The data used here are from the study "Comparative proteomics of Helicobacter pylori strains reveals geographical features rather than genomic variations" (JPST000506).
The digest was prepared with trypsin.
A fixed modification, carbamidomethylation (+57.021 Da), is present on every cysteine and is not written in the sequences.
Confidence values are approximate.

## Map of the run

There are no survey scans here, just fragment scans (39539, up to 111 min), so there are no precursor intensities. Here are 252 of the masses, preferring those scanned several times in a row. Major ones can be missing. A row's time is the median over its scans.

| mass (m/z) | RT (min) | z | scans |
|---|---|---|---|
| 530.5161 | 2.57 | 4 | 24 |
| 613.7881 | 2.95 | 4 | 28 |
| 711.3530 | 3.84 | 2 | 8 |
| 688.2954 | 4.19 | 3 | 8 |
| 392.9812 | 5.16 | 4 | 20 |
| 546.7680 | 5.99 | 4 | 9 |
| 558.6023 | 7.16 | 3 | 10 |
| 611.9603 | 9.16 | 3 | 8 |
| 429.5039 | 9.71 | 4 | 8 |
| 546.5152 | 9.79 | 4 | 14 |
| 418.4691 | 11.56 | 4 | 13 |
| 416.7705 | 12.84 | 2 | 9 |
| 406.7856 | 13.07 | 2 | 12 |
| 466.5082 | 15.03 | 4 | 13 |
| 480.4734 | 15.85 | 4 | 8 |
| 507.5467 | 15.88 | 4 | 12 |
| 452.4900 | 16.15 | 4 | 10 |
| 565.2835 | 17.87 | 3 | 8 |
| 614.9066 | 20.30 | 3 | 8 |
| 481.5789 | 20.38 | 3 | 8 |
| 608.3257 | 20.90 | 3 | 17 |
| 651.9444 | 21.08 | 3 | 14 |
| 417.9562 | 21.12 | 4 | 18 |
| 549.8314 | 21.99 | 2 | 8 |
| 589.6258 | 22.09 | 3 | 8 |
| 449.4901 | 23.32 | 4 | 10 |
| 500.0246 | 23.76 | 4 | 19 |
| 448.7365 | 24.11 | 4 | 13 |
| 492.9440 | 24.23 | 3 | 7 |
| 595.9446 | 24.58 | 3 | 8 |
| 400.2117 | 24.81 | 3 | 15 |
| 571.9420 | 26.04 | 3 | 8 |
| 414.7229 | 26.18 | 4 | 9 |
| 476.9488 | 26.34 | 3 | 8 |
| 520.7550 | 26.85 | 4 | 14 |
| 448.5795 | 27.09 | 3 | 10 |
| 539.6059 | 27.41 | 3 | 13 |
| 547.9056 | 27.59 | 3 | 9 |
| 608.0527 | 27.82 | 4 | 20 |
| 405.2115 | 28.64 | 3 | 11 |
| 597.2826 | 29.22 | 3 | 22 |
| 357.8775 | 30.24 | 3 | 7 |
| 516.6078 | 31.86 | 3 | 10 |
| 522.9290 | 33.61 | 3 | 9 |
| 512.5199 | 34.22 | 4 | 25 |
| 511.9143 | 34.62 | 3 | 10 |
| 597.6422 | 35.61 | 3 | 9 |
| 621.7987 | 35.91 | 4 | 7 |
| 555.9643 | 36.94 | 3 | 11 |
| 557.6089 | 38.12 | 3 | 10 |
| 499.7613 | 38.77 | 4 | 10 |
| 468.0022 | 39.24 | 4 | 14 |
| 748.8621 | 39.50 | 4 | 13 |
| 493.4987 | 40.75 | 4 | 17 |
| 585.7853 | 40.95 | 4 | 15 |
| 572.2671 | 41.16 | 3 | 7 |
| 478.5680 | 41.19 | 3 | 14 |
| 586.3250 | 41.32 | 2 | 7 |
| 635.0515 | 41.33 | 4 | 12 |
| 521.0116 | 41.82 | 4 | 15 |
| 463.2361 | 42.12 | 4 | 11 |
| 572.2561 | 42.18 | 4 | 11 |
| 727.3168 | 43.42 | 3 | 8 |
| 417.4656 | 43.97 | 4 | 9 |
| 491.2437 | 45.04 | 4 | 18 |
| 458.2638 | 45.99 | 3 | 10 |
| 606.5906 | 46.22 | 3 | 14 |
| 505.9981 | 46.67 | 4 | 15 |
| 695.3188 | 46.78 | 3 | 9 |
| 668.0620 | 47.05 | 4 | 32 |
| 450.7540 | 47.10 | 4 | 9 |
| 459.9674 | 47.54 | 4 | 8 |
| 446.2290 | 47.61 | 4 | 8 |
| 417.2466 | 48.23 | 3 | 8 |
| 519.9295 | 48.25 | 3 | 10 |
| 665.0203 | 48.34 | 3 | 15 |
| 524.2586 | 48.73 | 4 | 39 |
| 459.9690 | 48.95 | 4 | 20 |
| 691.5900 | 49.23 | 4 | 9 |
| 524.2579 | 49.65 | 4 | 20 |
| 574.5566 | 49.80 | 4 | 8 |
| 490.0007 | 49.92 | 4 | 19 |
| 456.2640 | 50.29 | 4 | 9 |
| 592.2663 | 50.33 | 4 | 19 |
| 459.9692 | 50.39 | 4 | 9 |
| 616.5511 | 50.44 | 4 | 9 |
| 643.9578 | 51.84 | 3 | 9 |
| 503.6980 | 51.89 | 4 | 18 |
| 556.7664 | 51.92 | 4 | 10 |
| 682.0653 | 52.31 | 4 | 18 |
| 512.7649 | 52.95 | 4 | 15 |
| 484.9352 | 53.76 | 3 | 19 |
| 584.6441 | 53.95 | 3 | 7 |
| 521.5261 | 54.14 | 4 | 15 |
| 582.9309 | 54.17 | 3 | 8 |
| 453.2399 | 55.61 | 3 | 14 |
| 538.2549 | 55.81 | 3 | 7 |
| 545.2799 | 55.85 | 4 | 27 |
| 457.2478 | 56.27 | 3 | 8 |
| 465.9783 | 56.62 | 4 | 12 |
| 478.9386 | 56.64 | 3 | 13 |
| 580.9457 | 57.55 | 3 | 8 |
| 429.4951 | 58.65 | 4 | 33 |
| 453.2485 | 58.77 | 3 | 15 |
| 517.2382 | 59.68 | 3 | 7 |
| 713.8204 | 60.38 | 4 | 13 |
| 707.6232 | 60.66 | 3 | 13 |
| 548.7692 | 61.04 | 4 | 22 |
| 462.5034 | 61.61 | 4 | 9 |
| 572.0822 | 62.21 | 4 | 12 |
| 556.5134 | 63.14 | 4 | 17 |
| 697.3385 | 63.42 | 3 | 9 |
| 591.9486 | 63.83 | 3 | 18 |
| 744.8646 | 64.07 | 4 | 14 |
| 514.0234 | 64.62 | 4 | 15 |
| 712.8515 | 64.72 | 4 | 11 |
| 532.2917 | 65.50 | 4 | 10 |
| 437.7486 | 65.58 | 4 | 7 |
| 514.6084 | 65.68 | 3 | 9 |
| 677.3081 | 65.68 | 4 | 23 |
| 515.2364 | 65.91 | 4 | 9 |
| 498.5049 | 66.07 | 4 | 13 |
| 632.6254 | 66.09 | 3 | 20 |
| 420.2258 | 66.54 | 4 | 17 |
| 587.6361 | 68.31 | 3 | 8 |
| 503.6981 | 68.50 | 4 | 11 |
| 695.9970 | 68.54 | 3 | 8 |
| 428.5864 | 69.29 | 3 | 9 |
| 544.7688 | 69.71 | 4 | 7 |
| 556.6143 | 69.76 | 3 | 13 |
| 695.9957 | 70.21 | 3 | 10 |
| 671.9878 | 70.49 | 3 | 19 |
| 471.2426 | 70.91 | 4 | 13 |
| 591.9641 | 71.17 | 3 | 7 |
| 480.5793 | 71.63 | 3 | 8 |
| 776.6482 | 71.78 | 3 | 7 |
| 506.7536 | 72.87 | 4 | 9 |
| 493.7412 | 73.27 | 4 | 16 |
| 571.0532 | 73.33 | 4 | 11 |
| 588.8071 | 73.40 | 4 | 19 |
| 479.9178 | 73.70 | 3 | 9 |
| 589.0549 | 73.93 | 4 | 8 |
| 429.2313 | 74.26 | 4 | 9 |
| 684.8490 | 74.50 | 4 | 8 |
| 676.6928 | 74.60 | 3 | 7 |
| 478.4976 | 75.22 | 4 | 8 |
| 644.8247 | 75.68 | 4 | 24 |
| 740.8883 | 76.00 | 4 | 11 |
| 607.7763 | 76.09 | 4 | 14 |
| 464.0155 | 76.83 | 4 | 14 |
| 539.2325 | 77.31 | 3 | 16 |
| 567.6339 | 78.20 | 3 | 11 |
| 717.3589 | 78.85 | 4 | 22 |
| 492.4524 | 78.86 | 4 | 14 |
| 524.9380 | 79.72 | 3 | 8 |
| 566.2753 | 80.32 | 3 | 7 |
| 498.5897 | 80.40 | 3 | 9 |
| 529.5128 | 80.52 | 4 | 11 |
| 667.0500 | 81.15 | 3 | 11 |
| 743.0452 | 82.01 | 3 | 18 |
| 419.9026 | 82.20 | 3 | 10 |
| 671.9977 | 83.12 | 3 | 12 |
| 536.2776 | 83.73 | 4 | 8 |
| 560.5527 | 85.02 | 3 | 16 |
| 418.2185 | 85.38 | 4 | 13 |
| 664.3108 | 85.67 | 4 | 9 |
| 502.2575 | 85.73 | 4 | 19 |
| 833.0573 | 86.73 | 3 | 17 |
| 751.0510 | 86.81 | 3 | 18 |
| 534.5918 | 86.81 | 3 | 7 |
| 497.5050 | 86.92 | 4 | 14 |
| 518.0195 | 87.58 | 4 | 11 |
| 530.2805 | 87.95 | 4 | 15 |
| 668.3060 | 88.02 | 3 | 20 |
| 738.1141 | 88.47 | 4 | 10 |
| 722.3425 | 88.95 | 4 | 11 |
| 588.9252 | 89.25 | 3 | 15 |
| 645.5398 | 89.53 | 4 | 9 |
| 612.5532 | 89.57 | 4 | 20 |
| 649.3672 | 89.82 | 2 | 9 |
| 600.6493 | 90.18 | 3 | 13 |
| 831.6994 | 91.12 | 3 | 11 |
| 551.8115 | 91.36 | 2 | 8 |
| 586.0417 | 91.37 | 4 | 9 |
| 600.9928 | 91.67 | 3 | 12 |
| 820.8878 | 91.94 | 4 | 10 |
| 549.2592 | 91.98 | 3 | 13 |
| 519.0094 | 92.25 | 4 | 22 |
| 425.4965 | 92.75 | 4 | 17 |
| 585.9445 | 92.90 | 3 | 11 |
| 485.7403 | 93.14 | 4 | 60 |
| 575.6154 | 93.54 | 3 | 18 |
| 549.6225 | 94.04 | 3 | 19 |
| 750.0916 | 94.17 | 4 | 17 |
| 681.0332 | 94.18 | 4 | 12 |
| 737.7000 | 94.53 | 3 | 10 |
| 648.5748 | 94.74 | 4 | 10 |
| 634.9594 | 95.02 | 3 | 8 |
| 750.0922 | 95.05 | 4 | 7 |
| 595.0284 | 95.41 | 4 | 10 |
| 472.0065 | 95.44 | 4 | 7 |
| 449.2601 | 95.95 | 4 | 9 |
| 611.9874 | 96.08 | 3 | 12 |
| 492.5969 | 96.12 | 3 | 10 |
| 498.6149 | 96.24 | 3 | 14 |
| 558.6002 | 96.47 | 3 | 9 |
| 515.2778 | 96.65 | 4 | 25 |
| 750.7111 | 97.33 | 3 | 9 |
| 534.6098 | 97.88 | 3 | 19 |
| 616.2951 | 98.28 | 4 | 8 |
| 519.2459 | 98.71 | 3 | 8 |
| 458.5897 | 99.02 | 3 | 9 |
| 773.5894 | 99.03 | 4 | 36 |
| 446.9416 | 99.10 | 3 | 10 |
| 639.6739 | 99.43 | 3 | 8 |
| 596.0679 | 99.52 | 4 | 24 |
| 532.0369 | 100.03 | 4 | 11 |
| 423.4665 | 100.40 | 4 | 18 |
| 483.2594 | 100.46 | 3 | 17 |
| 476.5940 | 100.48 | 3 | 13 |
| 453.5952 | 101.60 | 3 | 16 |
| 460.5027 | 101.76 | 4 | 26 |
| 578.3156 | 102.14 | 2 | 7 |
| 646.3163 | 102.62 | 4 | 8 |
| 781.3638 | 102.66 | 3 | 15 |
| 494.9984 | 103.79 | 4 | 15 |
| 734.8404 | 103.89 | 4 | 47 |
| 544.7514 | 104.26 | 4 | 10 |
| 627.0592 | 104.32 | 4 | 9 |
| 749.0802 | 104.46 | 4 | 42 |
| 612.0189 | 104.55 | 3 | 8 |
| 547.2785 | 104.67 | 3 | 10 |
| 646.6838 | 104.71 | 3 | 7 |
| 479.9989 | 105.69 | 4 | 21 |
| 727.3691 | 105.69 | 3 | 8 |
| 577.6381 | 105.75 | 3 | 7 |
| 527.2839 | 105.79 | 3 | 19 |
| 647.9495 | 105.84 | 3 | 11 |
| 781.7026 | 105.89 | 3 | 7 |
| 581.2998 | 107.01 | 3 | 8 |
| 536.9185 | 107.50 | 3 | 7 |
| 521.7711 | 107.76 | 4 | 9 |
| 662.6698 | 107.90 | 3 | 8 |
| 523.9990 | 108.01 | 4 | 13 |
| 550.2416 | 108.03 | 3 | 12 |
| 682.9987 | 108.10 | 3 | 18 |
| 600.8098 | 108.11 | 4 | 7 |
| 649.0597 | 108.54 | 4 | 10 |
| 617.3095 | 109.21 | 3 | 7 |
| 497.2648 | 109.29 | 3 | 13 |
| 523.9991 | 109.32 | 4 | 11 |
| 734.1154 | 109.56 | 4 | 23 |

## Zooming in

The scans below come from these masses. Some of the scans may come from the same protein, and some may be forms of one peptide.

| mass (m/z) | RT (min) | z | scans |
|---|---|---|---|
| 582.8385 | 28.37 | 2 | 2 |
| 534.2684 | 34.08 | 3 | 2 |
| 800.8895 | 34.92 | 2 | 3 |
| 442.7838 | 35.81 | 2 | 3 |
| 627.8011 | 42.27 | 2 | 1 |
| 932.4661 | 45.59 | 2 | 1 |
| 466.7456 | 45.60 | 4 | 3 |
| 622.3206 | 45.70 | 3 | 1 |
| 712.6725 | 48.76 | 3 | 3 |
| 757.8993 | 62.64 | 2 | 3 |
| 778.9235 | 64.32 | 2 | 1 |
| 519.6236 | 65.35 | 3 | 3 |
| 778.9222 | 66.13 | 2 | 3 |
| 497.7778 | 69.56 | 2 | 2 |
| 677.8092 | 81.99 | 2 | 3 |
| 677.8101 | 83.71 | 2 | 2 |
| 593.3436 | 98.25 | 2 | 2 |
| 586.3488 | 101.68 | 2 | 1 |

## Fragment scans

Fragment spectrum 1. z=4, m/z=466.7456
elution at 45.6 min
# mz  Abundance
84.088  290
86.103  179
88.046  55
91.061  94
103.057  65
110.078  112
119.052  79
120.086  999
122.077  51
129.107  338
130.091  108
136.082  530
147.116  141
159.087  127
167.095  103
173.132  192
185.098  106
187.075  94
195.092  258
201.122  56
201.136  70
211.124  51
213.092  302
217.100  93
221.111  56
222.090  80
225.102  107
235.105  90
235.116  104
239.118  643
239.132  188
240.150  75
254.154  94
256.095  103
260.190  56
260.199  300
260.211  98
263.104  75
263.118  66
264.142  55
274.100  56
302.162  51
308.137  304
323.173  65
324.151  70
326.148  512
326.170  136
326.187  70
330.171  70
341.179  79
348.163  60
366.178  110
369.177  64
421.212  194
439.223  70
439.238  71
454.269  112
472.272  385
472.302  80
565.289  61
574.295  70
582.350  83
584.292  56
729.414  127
ID: THSLYFDASLEKPDLK
Estimated probability: 0.90
Marked peaks: 239.12 b2 | 326.15 b3 | 472.27 y4 | 308.14 b3-H2O | 260.20 y2 | 421.21 b4-H2O | 147.12 y1 | 326.17 internal PDL | 729.41 y6 | 454.27 y4-H2O | 366.18 b6-H2O^2+ | 130.09 y1-NH3 | 582.35 y5-H2O | 341.18 internal KPD | 330.17 internal SLE | 439.22 b4 | 221.11 b2-H2O | 584.29 b5-H2O | 211.12 a2

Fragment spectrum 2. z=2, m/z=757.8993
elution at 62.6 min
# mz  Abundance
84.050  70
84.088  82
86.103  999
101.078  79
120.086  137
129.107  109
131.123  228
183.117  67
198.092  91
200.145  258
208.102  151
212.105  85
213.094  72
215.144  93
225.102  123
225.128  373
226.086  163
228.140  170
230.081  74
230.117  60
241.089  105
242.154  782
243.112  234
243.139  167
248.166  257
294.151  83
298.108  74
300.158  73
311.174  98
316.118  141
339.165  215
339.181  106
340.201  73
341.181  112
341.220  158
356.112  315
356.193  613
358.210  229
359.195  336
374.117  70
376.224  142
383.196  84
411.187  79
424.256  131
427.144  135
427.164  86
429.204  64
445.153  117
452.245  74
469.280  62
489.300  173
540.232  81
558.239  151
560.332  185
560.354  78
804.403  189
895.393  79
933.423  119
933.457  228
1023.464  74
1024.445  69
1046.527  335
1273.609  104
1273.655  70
ID: IQNLLEEDALQTK
Estimated probability: 0.99
Marked peaks: 242.15 b2 | 356.19 b3 | 225.13 b2-NH3 | 359.20 y3-NH3 | 1046.53 y9 | 356.11 internal EED-H2O | 248.17 y2 | 243.11 internal QN | 358.21 y3-H2O | 933.46 y8 | 339.17 b3-NH3 | 804.40 y7 | 560.33 y5 | 489.30 y4 | 243.14 internal LE | 341.22 internal NLL | 376.22 y3 | 316.12 internal EDA | 445.15 internal EEDA | 212.11 internal QT-H2O | 298.11 internal EDA-H2O | 452.25 b4-NH3 | 300.16 internal DAL | 1273.66 y11 | 374.12 internal EED | 429.20 internal EDAL | 469.28 b4 | 230.12 internal QT

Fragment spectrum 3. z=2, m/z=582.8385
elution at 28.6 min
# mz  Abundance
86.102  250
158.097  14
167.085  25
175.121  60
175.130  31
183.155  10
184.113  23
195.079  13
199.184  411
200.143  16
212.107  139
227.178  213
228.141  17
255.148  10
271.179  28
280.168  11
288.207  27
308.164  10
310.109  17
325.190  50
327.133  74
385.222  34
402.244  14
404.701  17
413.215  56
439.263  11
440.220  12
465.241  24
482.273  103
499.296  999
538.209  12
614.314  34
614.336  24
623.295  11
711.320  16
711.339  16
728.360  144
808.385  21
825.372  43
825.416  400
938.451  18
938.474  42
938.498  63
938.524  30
ID: IILPNDPNLR
Estimated probability: 0.99
Marked peaks: 499.30 y4 | 199.18 a2 | 825.42 y7 | 227.18 b2 | 728.36 y6 | 482.27 y4-NH3 | 327.13 internal PND | 938.50 y8 | 175.12 y1 | 413.22 y7^2+ | 325.19 internal LPN | 385.22 y3-NH3 | 271.18 y2-NH3 | 288.21 y2 | 614.34 y5 | 808.39 y7-NH3 | 404.70 y7-NH3^2+ | 711.34 y6-NH3 | 402.24 y3 | 158.10 y1-NH3 | 440.22 internal LPND

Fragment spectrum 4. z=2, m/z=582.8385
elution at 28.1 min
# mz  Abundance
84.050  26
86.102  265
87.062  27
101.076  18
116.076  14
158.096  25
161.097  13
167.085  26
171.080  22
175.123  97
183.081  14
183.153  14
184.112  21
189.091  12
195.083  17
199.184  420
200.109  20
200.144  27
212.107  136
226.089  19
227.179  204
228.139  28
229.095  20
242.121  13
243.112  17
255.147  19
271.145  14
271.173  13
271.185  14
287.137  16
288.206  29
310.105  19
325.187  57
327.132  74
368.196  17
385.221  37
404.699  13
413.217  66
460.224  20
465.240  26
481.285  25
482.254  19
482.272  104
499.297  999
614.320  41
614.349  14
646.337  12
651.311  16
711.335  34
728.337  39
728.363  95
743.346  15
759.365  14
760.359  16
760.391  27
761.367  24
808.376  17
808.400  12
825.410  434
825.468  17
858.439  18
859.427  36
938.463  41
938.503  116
The same precursor as scan 3. The peaks in common include scan 3's b2, y1, y2, y4, y6, y7, y7^2+ and y8.
ID: IILPNDPNLR
Estimated probability: 0.99
Marked peaks: 499.30 y4 | 825.41 y7 | 199.18 a2 | 227.18 b2 | 212.11 internal PN | 938.50 y8 | 482.27 y4-NH3 | 175.12 y1 | 728.36 y6 | 327.13 internal PND | 413.22 y7^2+ | 325.19 internal LPN | 614.32 y5 | 385.22 y3-NH3 | 711.34 y6-NH3 | 288.21 y2 | 158.10 y1-NH3 | 481.29 y4-H2O | 651.31 internal PNDPNL | 404.70 y7-NH3^2+ | 271.17 y2-NH3 | 808.40 y7-NH3

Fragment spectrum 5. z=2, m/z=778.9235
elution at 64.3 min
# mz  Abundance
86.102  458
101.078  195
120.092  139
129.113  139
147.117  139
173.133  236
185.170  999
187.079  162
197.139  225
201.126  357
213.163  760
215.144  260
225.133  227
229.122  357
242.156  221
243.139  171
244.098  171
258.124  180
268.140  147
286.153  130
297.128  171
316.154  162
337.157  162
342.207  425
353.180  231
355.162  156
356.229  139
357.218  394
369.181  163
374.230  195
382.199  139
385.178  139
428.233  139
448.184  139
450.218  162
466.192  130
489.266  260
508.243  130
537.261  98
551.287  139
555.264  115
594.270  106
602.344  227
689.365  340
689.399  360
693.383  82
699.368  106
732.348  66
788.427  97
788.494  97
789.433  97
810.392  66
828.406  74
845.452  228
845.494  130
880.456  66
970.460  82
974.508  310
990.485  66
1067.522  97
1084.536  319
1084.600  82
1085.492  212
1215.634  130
ID: LVELQEGVSLDQVK
Estimated probability: 0.99
Marked peaks: 185.17 a2 | 213.16 b2 | 342.21 b3 | 357.22 y3-NH3 | 689.40 y6 | 1084.54 y10-H2O | 974.51 y9 | 489.27 y4 | 845.45 y8 | 602.34 y5 | 374.23 y3 | 147.12 y1 | 356.23 y3-H2O | 1215.63 y11 | 788.43 y7 | 789.43 y7 iso1

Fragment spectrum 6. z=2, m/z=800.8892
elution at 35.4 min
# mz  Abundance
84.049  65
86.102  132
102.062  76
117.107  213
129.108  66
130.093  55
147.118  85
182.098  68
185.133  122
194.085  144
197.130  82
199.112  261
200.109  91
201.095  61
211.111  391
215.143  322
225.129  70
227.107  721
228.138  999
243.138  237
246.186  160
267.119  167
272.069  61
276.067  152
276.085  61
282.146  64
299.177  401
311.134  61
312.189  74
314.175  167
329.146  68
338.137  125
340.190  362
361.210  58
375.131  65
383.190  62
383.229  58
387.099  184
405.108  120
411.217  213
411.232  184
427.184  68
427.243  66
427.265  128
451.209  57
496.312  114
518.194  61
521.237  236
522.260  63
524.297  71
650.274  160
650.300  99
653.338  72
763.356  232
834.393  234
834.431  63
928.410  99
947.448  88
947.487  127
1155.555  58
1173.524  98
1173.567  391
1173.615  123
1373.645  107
ID: VQAEPEIALECDVK
Estimated probability: 0.99
Marked peaks: 228.14 b2 | 299.18 b3 | 211.11 b2-NH3 | 1173.57 y10 | 340.19 internal PEI | 521.24 y4 | 834.39 y7 | 763.36 y6 | 411.22 internal PEIA | 387.10 internal ECD-H2O | 314.18 internal EIA | 246.19 y2 | 650.27 y5 | 947.49 y8 | 405.11 internal ECD | 1373.65 y12 | 147.12 y1 | 329.15 internal QAE | 427.18 internal AEPE | 375.13 internal CDV | 282.15 b3-NH3 | 518.19 internal LECD | 311.13 internal QAE-H2O | 1155.56 y10-H2O | 361.21 y3

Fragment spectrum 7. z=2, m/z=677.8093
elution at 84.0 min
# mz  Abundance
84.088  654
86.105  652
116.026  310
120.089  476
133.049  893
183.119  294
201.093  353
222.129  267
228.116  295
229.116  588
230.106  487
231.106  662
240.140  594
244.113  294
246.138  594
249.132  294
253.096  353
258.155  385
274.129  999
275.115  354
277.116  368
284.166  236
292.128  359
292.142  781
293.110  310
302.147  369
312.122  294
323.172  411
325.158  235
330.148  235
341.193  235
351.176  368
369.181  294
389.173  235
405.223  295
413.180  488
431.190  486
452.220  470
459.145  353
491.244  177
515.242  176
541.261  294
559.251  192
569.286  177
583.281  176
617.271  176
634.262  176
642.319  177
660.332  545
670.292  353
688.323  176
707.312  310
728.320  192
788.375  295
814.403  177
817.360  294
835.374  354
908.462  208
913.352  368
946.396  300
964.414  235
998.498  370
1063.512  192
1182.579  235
ID: EKTEAEFEVCL
Estimated probability: 0.99
Marked peaks: 240.14 b2-H2O | 258.16 b2 | 292.13 y2 | 835.37 b7 | 670.29 b6-H2O | 946.40 b8-H2O | 541.26 b5-H2O | 817.36 b7-H2O | 341.19 b3-H2O | 964.41 b8 | 559.25 b5 | 1063.51 b9 | 688.32 b6

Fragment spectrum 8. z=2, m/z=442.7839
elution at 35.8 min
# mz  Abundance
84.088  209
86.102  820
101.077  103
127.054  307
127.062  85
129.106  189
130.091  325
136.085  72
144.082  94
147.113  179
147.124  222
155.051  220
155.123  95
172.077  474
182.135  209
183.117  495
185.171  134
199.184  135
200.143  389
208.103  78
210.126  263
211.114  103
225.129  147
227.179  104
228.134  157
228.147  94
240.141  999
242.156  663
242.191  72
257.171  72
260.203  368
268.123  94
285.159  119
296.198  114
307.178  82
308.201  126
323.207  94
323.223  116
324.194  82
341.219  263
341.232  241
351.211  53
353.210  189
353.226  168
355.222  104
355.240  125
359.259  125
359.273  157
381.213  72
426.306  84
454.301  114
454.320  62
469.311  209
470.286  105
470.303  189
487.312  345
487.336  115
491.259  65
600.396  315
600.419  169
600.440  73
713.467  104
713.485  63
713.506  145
ID: GNLLQVIK
Estimated probability: 0.99
Marked peaks: 172.08 b2 | 260.20 y2 | 487.31 y4 | 130.09 y1-NH3 | 341.22 internal NLL | 155.05 b2-NH3 | 469.31 y4-H2O | 129.11 y1-H2O | 470.30 y4-NH3 | 147.11 y1 | 600.42 y5 | 355.24 internal LLQ | 359.26 y3 | 285.16 b3 | 454.30 internal LLQV | 144.08 a2 | 268.12 b3-NH3 | 242.19 y2-H2O | 257.17 a3 | 381.21 b4-NH3 | 713.49 y6

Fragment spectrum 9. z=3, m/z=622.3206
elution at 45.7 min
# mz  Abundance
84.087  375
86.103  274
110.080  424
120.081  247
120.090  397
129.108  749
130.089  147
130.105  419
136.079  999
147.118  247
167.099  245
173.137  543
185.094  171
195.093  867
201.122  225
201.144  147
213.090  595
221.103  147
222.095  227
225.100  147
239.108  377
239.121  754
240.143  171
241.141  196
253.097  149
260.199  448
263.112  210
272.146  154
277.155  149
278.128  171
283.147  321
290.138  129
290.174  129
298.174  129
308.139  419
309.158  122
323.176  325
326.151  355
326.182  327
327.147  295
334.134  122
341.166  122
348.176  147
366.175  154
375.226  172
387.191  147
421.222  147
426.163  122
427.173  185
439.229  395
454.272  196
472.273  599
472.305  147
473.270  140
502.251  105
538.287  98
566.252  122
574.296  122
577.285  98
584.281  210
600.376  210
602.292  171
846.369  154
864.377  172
ID: THSLYFDASLEKPDLK as its M+1 isotope
Estimated probability: 0.99
Marked peaks: 472.27 y4 | 260.20 y2 | 308.14 b3-H2O | 439.23 b4 | 239.11 b2 | 326.15 b3 | 120.08 Imm-F | 147.12 y1 | 584.28 b5-H2O | 600.38 y5 | 454.27 y4-H2O | 375.23 y3 | 864.38 b7 | 602.29 b5 | 366.18 b6-H2O^2+ | 846.37 b7-H2O | 221.10 b2-H2O | 387.19 internal DASL | 421.22 b4-H2O | 130.09 y1-NH3 | 473.27 y4 iso1 | 426.16 internal YFD | 574.30 a5

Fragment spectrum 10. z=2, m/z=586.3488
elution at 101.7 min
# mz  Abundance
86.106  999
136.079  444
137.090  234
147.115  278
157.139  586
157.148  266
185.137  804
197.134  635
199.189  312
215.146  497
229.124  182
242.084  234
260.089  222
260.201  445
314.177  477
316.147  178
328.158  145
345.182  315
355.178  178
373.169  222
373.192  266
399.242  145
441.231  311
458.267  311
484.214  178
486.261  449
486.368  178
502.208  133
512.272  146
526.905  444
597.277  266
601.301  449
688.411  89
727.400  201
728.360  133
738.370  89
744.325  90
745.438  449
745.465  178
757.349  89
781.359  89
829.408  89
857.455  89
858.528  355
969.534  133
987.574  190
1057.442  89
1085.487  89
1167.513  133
ID: AIEIGSDLIIK
Estimated probability: 0.99
Marked peaks: 157.14 a2 | 314.18 b3 | 745.44 y7 | 260.20 y2 | 858.53 y8 | 147.12 y1 | 260.09 internal GSD | 373.17 internal IGSD | 987.57 y9 | 486.37 y4 | 316.15 internal SDL | 969.53 y9-H2O | 688.41 y6

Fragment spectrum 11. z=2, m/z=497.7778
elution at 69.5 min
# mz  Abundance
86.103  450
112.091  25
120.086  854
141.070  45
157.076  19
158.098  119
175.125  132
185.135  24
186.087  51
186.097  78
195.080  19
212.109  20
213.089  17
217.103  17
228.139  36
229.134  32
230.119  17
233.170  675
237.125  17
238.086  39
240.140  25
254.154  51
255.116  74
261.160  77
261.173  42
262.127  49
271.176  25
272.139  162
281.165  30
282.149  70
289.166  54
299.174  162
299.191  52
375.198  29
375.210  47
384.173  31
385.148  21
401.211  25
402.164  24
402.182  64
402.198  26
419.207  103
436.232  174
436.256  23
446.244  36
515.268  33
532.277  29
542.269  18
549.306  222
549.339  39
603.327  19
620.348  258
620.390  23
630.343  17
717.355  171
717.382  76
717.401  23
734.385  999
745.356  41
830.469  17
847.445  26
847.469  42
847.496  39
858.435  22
ID: FINALFNR
Estimated probability: 0.99
Marked peaks: 734.39 y6 | 233.17 a2 | 620.35 y5 | 549.31 y4 | 436.23 y3 | 717.36 y6-NH3 | 299.17 internal INA | 272.14 y2-NH3 | 175.13 y1 | 158.10 y1-NH3 | 419.21 y3-NH3 | 261.16 b2 | 289.17 y2 | 186.09 internal NA | 847.47 y7 | 446.24 b4 | 375.20 b3 | 532.28 y4-NH3 | 603.33 y5-NH3 | 830.47 y7-NH3

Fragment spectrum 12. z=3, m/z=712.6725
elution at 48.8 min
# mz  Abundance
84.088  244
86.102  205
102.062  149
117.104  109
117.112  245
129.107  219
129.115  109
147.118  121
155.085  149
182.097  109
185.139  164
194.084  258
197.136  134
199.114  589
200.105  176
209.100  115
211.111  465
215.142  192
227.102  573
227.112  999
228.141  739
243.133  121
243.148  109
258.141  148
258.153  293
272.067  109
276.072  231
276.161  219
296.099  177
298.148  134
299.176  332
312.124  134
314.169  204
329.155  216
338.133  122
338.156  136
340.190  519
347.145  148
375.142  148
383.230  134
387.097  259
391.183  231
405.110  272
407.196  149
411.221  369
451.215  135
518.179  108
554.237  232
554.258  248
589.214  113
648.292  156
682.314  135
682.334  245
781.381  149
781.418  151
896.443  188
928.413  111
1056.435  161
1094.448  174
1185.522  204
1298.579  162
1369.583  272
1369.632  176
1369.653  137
Compared with scan 6, the neutral mass is about 535.23 Da heavier. Recurring here: scan 6's b2, b3 and y1. Shifted by that mass: that scan's y2 to 781.42 (y6 here), y3 to 896.44 (y7 here), y5 to 1185.52 (y9 here), y6 to 1298.58 (y10 here), y7 to 1369.63 (y11 here).
ID: VQAEPEIALECDVKYDEK
Estimated probability: 0.99
Marked peaks: 228.14 b2 | 340.19 internal PEI | 211.11 b2-NH3 | 411.22 internal PEIA | 299.18 b3 | 405.11 internal ECD | 387.10 internal ECD-H2O | 682.33 y5 | 554.24 y4 | 391.18 y3 | 276.16 y2 | 314.17 internal EIA | 1185.52 y9 | 896.44 y7 | 1369.63 y11 | 1298.58 y10 | 1056.44 y8 | 781.42 y6 | 407.20 internal KYD | 375.14 internal CDV | 258.14 y2-H2O | 298.15 internal AEP | 147.12 y1

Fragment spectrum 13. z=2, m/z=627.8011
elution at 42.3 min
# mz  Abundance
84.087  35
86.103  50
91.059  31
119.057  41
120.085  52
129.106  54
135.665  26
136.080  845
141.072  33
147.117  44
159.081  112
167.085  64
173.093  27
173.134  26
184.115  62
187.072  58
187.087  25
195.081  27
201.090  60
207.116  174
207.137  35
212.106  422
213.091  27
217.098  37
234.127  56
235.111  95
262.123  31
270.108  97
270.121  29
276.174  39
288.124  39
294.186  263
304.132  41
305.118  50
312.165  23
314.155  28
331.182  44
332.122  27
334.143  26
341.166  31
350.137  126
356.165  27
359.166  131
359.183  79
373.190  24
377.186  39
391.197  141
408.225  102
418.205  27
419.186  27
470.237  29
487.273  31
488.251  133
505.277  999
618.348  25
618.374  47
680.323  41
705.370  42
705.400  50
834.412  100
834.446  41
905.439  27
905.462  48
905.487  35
ID: DAYAESIPNFK
Estimated probability: 0.99
Marked peaks: 505.28 y4 | 294.19 y2 | 391.20 y3-NH3 | 488.25 y4-NH3 | 350.14 b3 | 159.08 a2 | 408.23 y3 | 270.11 internal AES-H2O | 187.07 b2 | 129.11 y1-H2O | 705.40 y6 | 905.46 y8 | 147.12 y1 | 834.45 y7 | 288.12 internal AES | 276.17 y2-H2O | 487.27 y4-H2O | 332.12 b3-H2O | 618.35 y5

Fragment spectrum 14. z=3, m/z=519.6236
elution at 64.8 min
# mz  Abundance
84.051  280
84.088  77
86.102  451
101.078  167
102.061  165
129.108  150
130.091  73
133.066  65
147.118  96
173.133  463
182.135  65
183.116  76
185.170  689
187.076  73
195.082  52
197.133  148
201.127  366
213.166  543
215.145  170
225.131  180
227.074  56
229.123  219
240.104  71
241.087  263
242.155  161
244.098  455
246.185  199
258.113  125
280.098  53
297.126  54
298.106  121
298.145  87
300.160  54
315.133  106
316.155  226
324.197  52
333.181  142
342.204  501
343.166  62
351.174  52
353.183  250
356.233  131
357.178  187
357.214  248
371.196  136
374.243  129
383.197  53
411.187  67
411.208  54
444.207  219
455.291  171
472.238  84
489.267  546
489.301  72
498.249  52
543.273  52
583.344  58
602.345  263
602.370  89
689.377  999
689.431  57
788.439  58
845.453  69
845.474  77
The same neutral mass as scan 5, at another charge. The peaks in common include scan 5's b2, b3, y1, y4, y5 and y7.
ID: LVELQEGVSLDQVK
Estimated probability: 0.99
Marked peaks: 689.38 y6 | 185.17 a2 | 489.27 y4 | 213.17 b2 | 342.20 b3 | 173.13 internal SL-CO | 244.10 internal DQ | 201.13 internal SL | 602.35 y5 | 353.18 internal ELQ-H2O | 357.21 y3-NH3 | 316.16 internal SLD | 229.12 internal VE | 444.21 internal SLDQ | 246.19 y2 | 357.18 internal LDQ | 455.29 b4 | 242.16 internal LQ | 371.20 internal ELQ | 356.23 y3-H2O | 374.24 y3 | 258.11 internal QE | 315.13 internal QEG | 147.12 y1 | 298.15 internal SLD-H2O | 472.24 y4-NH3 | 845.47 y8 | 183.12 internal SL-H2O | 130.09 y1-NH3 | 187.08 internal EG | 343.17 internal DQV | 583.34 b5 | 788.44 y7 | 297.13 internal QEG-H2O | 324.20 b3-H2O | 543.27 y10-NH3^2+

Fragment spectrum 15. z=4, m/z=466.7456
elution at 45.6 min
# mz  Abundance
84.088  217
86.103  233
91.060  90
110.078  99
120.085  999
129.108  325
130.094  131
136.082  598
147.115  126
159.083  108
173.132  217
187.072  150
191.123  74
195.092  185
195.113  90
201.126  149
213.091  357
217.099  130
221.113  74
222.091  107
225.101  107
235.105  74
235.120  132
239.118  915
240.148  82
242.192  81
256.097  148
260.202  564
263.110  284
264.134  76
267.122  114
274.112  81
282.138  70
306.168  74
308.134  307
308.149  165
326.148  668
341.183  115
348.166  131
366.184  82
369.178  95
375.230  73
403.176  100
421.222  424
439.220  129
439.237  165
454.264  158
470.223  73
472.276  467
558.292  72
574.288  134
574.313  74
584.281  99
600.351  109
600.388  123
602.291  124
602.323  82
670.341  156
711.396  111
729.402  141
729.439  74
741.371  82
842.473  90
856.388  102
The same precursor as scan 1 and at about the same time. Shared peaks include that scan's b2, b3, y1, y2, y4 and y6.
ID: THSLYFDASLEKPDLK
Estimated probability: 0.99
Marked peaks: 120.09 Imm-F | 239.12 b2 | 326.15 b3 | 260.20 y2 | 472.28 y4 | 421.22 b4-H2O | 308.13 b3-H2O | 439.24 b4 | 454.26 y4-H2O | 729.40 y6 | 147.12 y1 | 602.29 b5 | 600.39 y5 | 341.18 internal KPD | 711.40 y6-H2O | 584.28 b5-H2O | 842.47 y7 | 366.18 b6-H2O^2+ | 242.19 y2-H2O | 221.11 b2-H2O | 574.31 a5 | 375.23 y3 | 470.22 internal EKPD | 558.29 y10^2+

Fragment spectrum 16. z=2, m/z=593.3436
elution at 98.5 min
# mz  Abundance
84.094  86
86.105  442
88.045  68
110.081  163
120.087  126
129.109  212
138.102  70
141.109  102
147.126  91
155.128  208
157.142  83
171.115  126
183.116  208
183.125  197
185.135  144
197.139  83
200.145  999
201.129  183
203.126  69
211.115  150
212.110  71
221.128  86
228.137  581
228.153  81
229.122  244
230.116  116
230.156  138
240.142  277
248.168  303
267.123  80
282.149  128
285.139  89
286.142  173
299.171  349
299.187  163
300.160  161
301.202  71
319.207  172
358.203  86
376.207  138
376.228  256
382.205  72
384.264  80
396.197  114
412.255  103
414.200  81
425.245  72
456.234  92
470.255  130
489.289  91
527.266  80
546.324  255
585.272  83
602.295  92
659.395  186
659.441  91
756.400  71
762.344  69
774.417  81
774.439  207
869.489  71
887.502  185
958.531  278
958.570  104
ID: NLALDLGLGATK
Estimated probability: 0.99
Marked peaks: 200.15 a2 | 228.14 b2 | 299.17 b3 | 248.17 y2 | 376.23 y4 | 546.32 y6 | 229.12 internal LD | 774.44 y8 | 659.40 y7 | 887.50 y9 | 286.14 internal DLG | 319.21 y3 | 300.16 internal ALD | 211.12 b2-NH3 | 230.16 y2-H2O | 282.15 b3-NH3 | 171.12 internal LG | 230.12 internal GAT | 958.57 y10 | 412.26 b4 | 489.29 y5 | 358.20 y4-H2O | 384.26 a4 | 527.27 b5 | 756.40 y8-H2O | 869.49 y9-H2O

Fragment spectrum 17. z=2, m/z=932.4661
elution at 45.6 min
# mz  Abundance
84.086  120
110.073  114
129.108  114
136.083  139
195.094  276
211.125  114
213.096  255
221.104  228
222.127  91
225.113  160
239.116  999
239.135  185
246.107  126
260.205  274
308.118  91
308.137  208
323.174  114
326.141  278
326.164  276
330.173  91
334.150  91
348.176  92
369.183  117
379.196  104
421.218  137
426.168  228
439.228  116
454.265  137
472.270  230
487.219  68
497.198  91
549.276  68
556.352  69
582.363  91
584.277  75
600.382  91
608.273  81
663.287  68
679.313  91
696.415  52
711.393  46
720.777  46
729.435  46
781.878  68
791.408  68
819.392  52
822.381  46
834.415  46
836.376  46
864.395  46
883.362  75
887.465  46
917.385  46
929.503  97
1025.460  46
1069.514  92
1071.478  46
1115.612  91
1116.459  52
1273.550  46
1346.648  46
Same neutral mass as scan 1, in a different charge state and at about the same time. The peaks in common include that scan's b2, b3, b4, y2 and y4.
ID: THSLYFDASLEKPDLK
Estimated probability: 0.99
Marked peaks: 239.12 b2 | 326.14 b3 | 260.21 y2 | 472.27 y4 | 221.10 b2-H2O | 426.17 internal YFD | 308.14 b3-H2O | 454.27 y4-H2O | 421.22 b4-H2O | 439.23 b4 | 110.07 Imm-H | 211.13 a2 | 929.50 y8 | 330.17 internal SLE | 582.36 y5-H2O | 600.38 y5 | 1115.61 y10 | 584.28 b5-H2O | 549.28 y10-H2O^2+ | 917.39 b8-H2O | 711.39 y6-H2O | 729.44 y6 | 864.40 b7

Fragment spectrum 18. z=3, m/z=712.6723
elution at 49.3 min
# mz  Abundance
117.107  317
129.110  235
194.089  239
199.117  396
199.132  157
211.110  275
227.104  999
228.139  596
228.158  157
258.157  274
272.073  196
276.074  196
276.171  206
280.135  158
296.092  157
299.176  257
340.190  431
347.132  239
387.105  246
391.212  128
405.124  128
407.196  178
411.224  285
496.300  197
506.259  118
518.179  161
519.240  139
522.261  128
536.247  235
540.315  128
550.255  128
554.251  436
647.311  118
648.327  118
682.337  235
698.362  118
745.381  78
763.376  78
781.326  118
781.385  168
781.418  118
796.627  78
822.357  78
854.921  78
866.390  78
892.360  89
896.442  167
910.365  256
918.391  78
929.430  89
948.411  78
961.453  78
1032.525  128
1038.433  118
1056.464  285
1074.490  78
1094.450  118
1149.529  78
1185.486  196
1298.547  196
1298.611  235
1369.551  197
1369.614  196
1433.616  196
Same precursor as scan 12. The peaks in common include that scan's b2, b3, y5, y6, y7 and y11.
ID: VQAEPEIALECDVKYDEK
Estimated probability: 0.99
Marked peaks: 228.14 b2 | 554.25 y4 | 340.19 internal PEI | 411.22 internal PEIA | 1056.46 y8 | 211.11 b2-NH3 | 258.16 y2-H2O | 299.18 b3 | 536.25 y4-H2O | 682.34 y5 | 1298.61 y10 | 1185.49 y9 | 1369.61 y11 | 407.20 internal KYD | 896.44 y7 | 391.21 y6^2+ | 506.26 internal DVKY | 781.42 y6 | 1038.43 y8-H2O | 854.92 y14^2+

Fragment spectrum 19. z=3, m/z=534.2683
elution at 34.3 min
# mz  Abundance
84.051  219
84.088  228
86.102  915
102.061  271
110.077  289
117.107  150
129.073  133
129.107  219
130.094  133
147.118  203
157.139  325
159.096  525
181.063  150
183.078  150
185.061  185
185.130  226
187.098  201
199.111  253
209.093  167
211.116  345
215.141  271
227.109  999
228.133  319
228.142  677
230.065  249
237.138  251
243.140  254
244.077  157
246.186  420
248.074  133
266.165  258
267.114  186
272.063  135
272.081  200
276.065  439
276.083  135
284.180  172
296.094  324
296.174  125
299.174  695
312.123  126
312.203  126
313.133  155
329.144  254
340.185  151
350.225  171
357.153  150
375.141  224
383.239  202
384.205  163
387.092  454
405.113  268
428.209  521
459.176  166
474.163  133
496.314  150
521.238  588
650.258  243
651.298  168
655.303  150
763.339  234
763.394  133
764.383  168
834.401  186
The same neutral mass as scan 6, in a different charge state. The peaks in common include that scan's b2, b3, y1, y2, y4, y5, y6 and y7.
ID: VQAEPEIALECDVK
Estimated probability: 0.99
Marked peaks: 299.17 b3 | 521.24 y4 | 428.21 b4 | 387.09 internal ECD-H2O | 246.19 y2 | 211.12 b2-NH3 | 228.13 b2 | 405.11 internal ECD | 329.14 internal QAE | 650.26 y5 | 763.34 y6 | 147.12 y1 | 834.40 y7 | 340.19 internal PEI

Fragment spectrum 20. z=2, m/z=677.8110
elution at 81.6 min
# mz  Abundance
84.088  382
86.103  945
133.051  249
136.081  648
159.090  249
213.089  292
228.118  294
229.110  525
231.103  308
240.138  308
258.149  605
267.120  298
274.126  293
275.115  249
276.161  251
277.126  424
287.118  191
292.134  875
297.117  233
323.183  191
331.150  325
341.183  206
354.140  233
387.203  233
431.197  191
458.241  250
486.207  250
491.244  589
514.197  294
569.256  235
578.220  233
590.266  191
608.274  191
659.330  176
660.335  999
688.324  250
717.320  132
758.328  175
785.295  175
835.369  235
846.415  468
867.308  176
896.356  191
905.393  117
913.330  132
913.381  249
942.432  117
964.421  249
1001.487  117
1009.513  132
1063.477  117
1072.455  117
The same precursor as scan 7, but 2 min earlier. Shared peaks include that scan's b2, b6, b7, b8 and y2.
ID: EKTEAEFEVCL
Estimated probability: 0.99
Marked peaks: 292.13 y2 | 258.15 b2 | 240.14 b2-H2O | 274.13 y2-H2O | 688.32 b6 | 964.42 b8 | 835.37 b7 | 341.18 b3-H2O | 1063.48 b9

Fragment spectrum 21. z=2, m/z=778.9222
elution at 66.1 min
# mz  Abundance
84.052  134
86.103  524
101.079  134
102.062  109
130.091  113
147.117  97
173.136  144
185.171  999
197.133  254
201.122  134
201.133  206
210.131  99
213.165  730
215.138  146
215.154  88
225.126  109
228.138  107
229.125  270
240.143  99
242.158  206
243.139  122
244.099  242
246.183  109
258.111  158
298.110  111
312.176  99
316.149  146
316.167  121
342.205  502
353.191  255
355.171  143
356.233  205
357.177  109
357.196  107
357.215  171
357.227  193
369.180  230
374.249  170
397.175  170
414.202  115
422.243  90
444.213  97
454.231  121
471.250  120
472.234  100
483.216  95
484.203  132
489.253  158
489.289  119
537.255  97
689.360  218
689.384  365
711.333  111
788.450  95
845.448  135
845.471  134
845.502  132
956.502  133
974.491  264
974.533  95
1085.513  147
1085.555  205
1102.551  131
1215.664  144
Same precursor as scan 5, but 2 min later. Shared peaks include that scan's b2, b3, y1, y4, y6 and y8.
ID: LVELQEGVSLDQVK
Estimated probability: 0.99
Marked peaks: 185.17 a2 | 213.17 b2 | 342.21 b3 | 689.38 y6 | 356.23 y3-H2O | 1085.56 y10-NH3 | 357.22 y3-NH3 | 374.25 y3 | 489.25 y4 | 316.15 internal SLD | 1215.66 y11 | 845.47 y8 | 956.50 y9-H2O | 1102.55 y10 | 471.25 y4-H2O | 414.20 internal QEGV | 130.09 y1-NH3 | 246.18 y2 | 357.18 internal LDQ | 472.23 y4-NH3 | 147.12 y1 | 444.21 internal SLDQ | 788.45 y7 | 974.53 y9

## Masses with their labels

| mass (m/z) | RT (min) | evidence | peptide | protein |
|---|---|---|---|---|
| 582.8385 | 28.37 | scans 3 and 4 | IILPNDPNLR | Valyl-tRNA synthetase (A0AB36KH43) |
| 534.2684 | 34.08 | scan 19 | VQAEPEIALECDVK | Valyl-tRNA synthetase (A0AB36KH43) |
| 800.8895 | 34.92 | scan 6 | VQAEPEIALECDVK | Valyl-tRNA synthetase (A0AB36KH43) |
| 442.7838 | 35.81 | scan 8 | GNLLQVIK | pyrH |
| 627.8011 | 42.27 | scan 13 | DAYAESIPNFK | Peptidylprolyl isomerase (A0AAE7P819) |
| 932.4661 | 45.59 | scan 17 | THSLYFDASLEKPDLK | a variant or close relative of Peptidylprolyl isomerase (A0AAE7P819) |
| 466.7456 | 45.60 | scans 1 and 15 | THSLYFDASLEKPDLK | a variant or close relative of Peptidylprolyl isomerase (A0AAE7P819) |
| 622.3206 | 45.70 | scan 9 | THSLYFDASLEKPDLK as its M+1 isotope | a variant or close relative of Peptidylprolyl isomerase (A0AAE7P819) |
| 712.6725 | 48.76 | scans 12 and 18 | VQAEPEIALECDVKYDEK | Valyl-tRNA synthetase (A0AB36KH43) |
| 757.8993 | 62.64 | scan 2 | IQNLLEEDALQTK | a variant or close relative of Valyl-tRNA synthetase (A0AB36KH43) |
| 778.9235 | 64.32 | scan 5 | LVELQEGVSLDQVK | scoB |
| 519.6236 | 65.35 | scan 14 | LVELQEGVSLDQVK | scoB |
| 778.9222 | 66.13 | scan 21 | LVELQEGVSLDQVK | scoB |
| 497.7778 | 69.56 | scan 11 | FINALFNR | Peptidylprolyl isomerase (A0AAE7P819) |
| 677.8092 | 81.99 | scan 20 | EKTEAEFEVCL | a variant or close relative of scoB |
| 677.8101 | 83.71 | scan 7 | EKTEAEFEVCL | a variant or close relative of scoB |
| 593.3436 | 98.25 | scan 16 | NLALDLGLGATK | Peptidylprolyl isomerase (A0AAE7P819) |
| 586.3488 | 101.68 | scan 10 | AIEIGSDLIIK | pyrH |

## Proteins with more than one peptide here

- Scans 1, 9, 11, 13, 15, 16 and 17: 4 peptides of Peptidylprolyl isomerase (HG562_04935, A0AAE7P819) or of its close relatives.
- Scans 2, 3, 4, 6, 12, 18 and 19: 4 peptides of Valyl-tRNA synthetase (B0X41_01355, A0AB36KH43) or of its close relatives.
- Scans 5, 7, 14, 20 and 21: 2 peptides of Succinyl-CoA:3-ketoacid coenzyme A transferase subunit B (scoB, P56007) or of its close relatives.
- Scans 8 and 10: 2 peptides of Uridylate kinase (pyrH, P56106). These scans cover residues 152-162 and 223-230 of its 240 residues.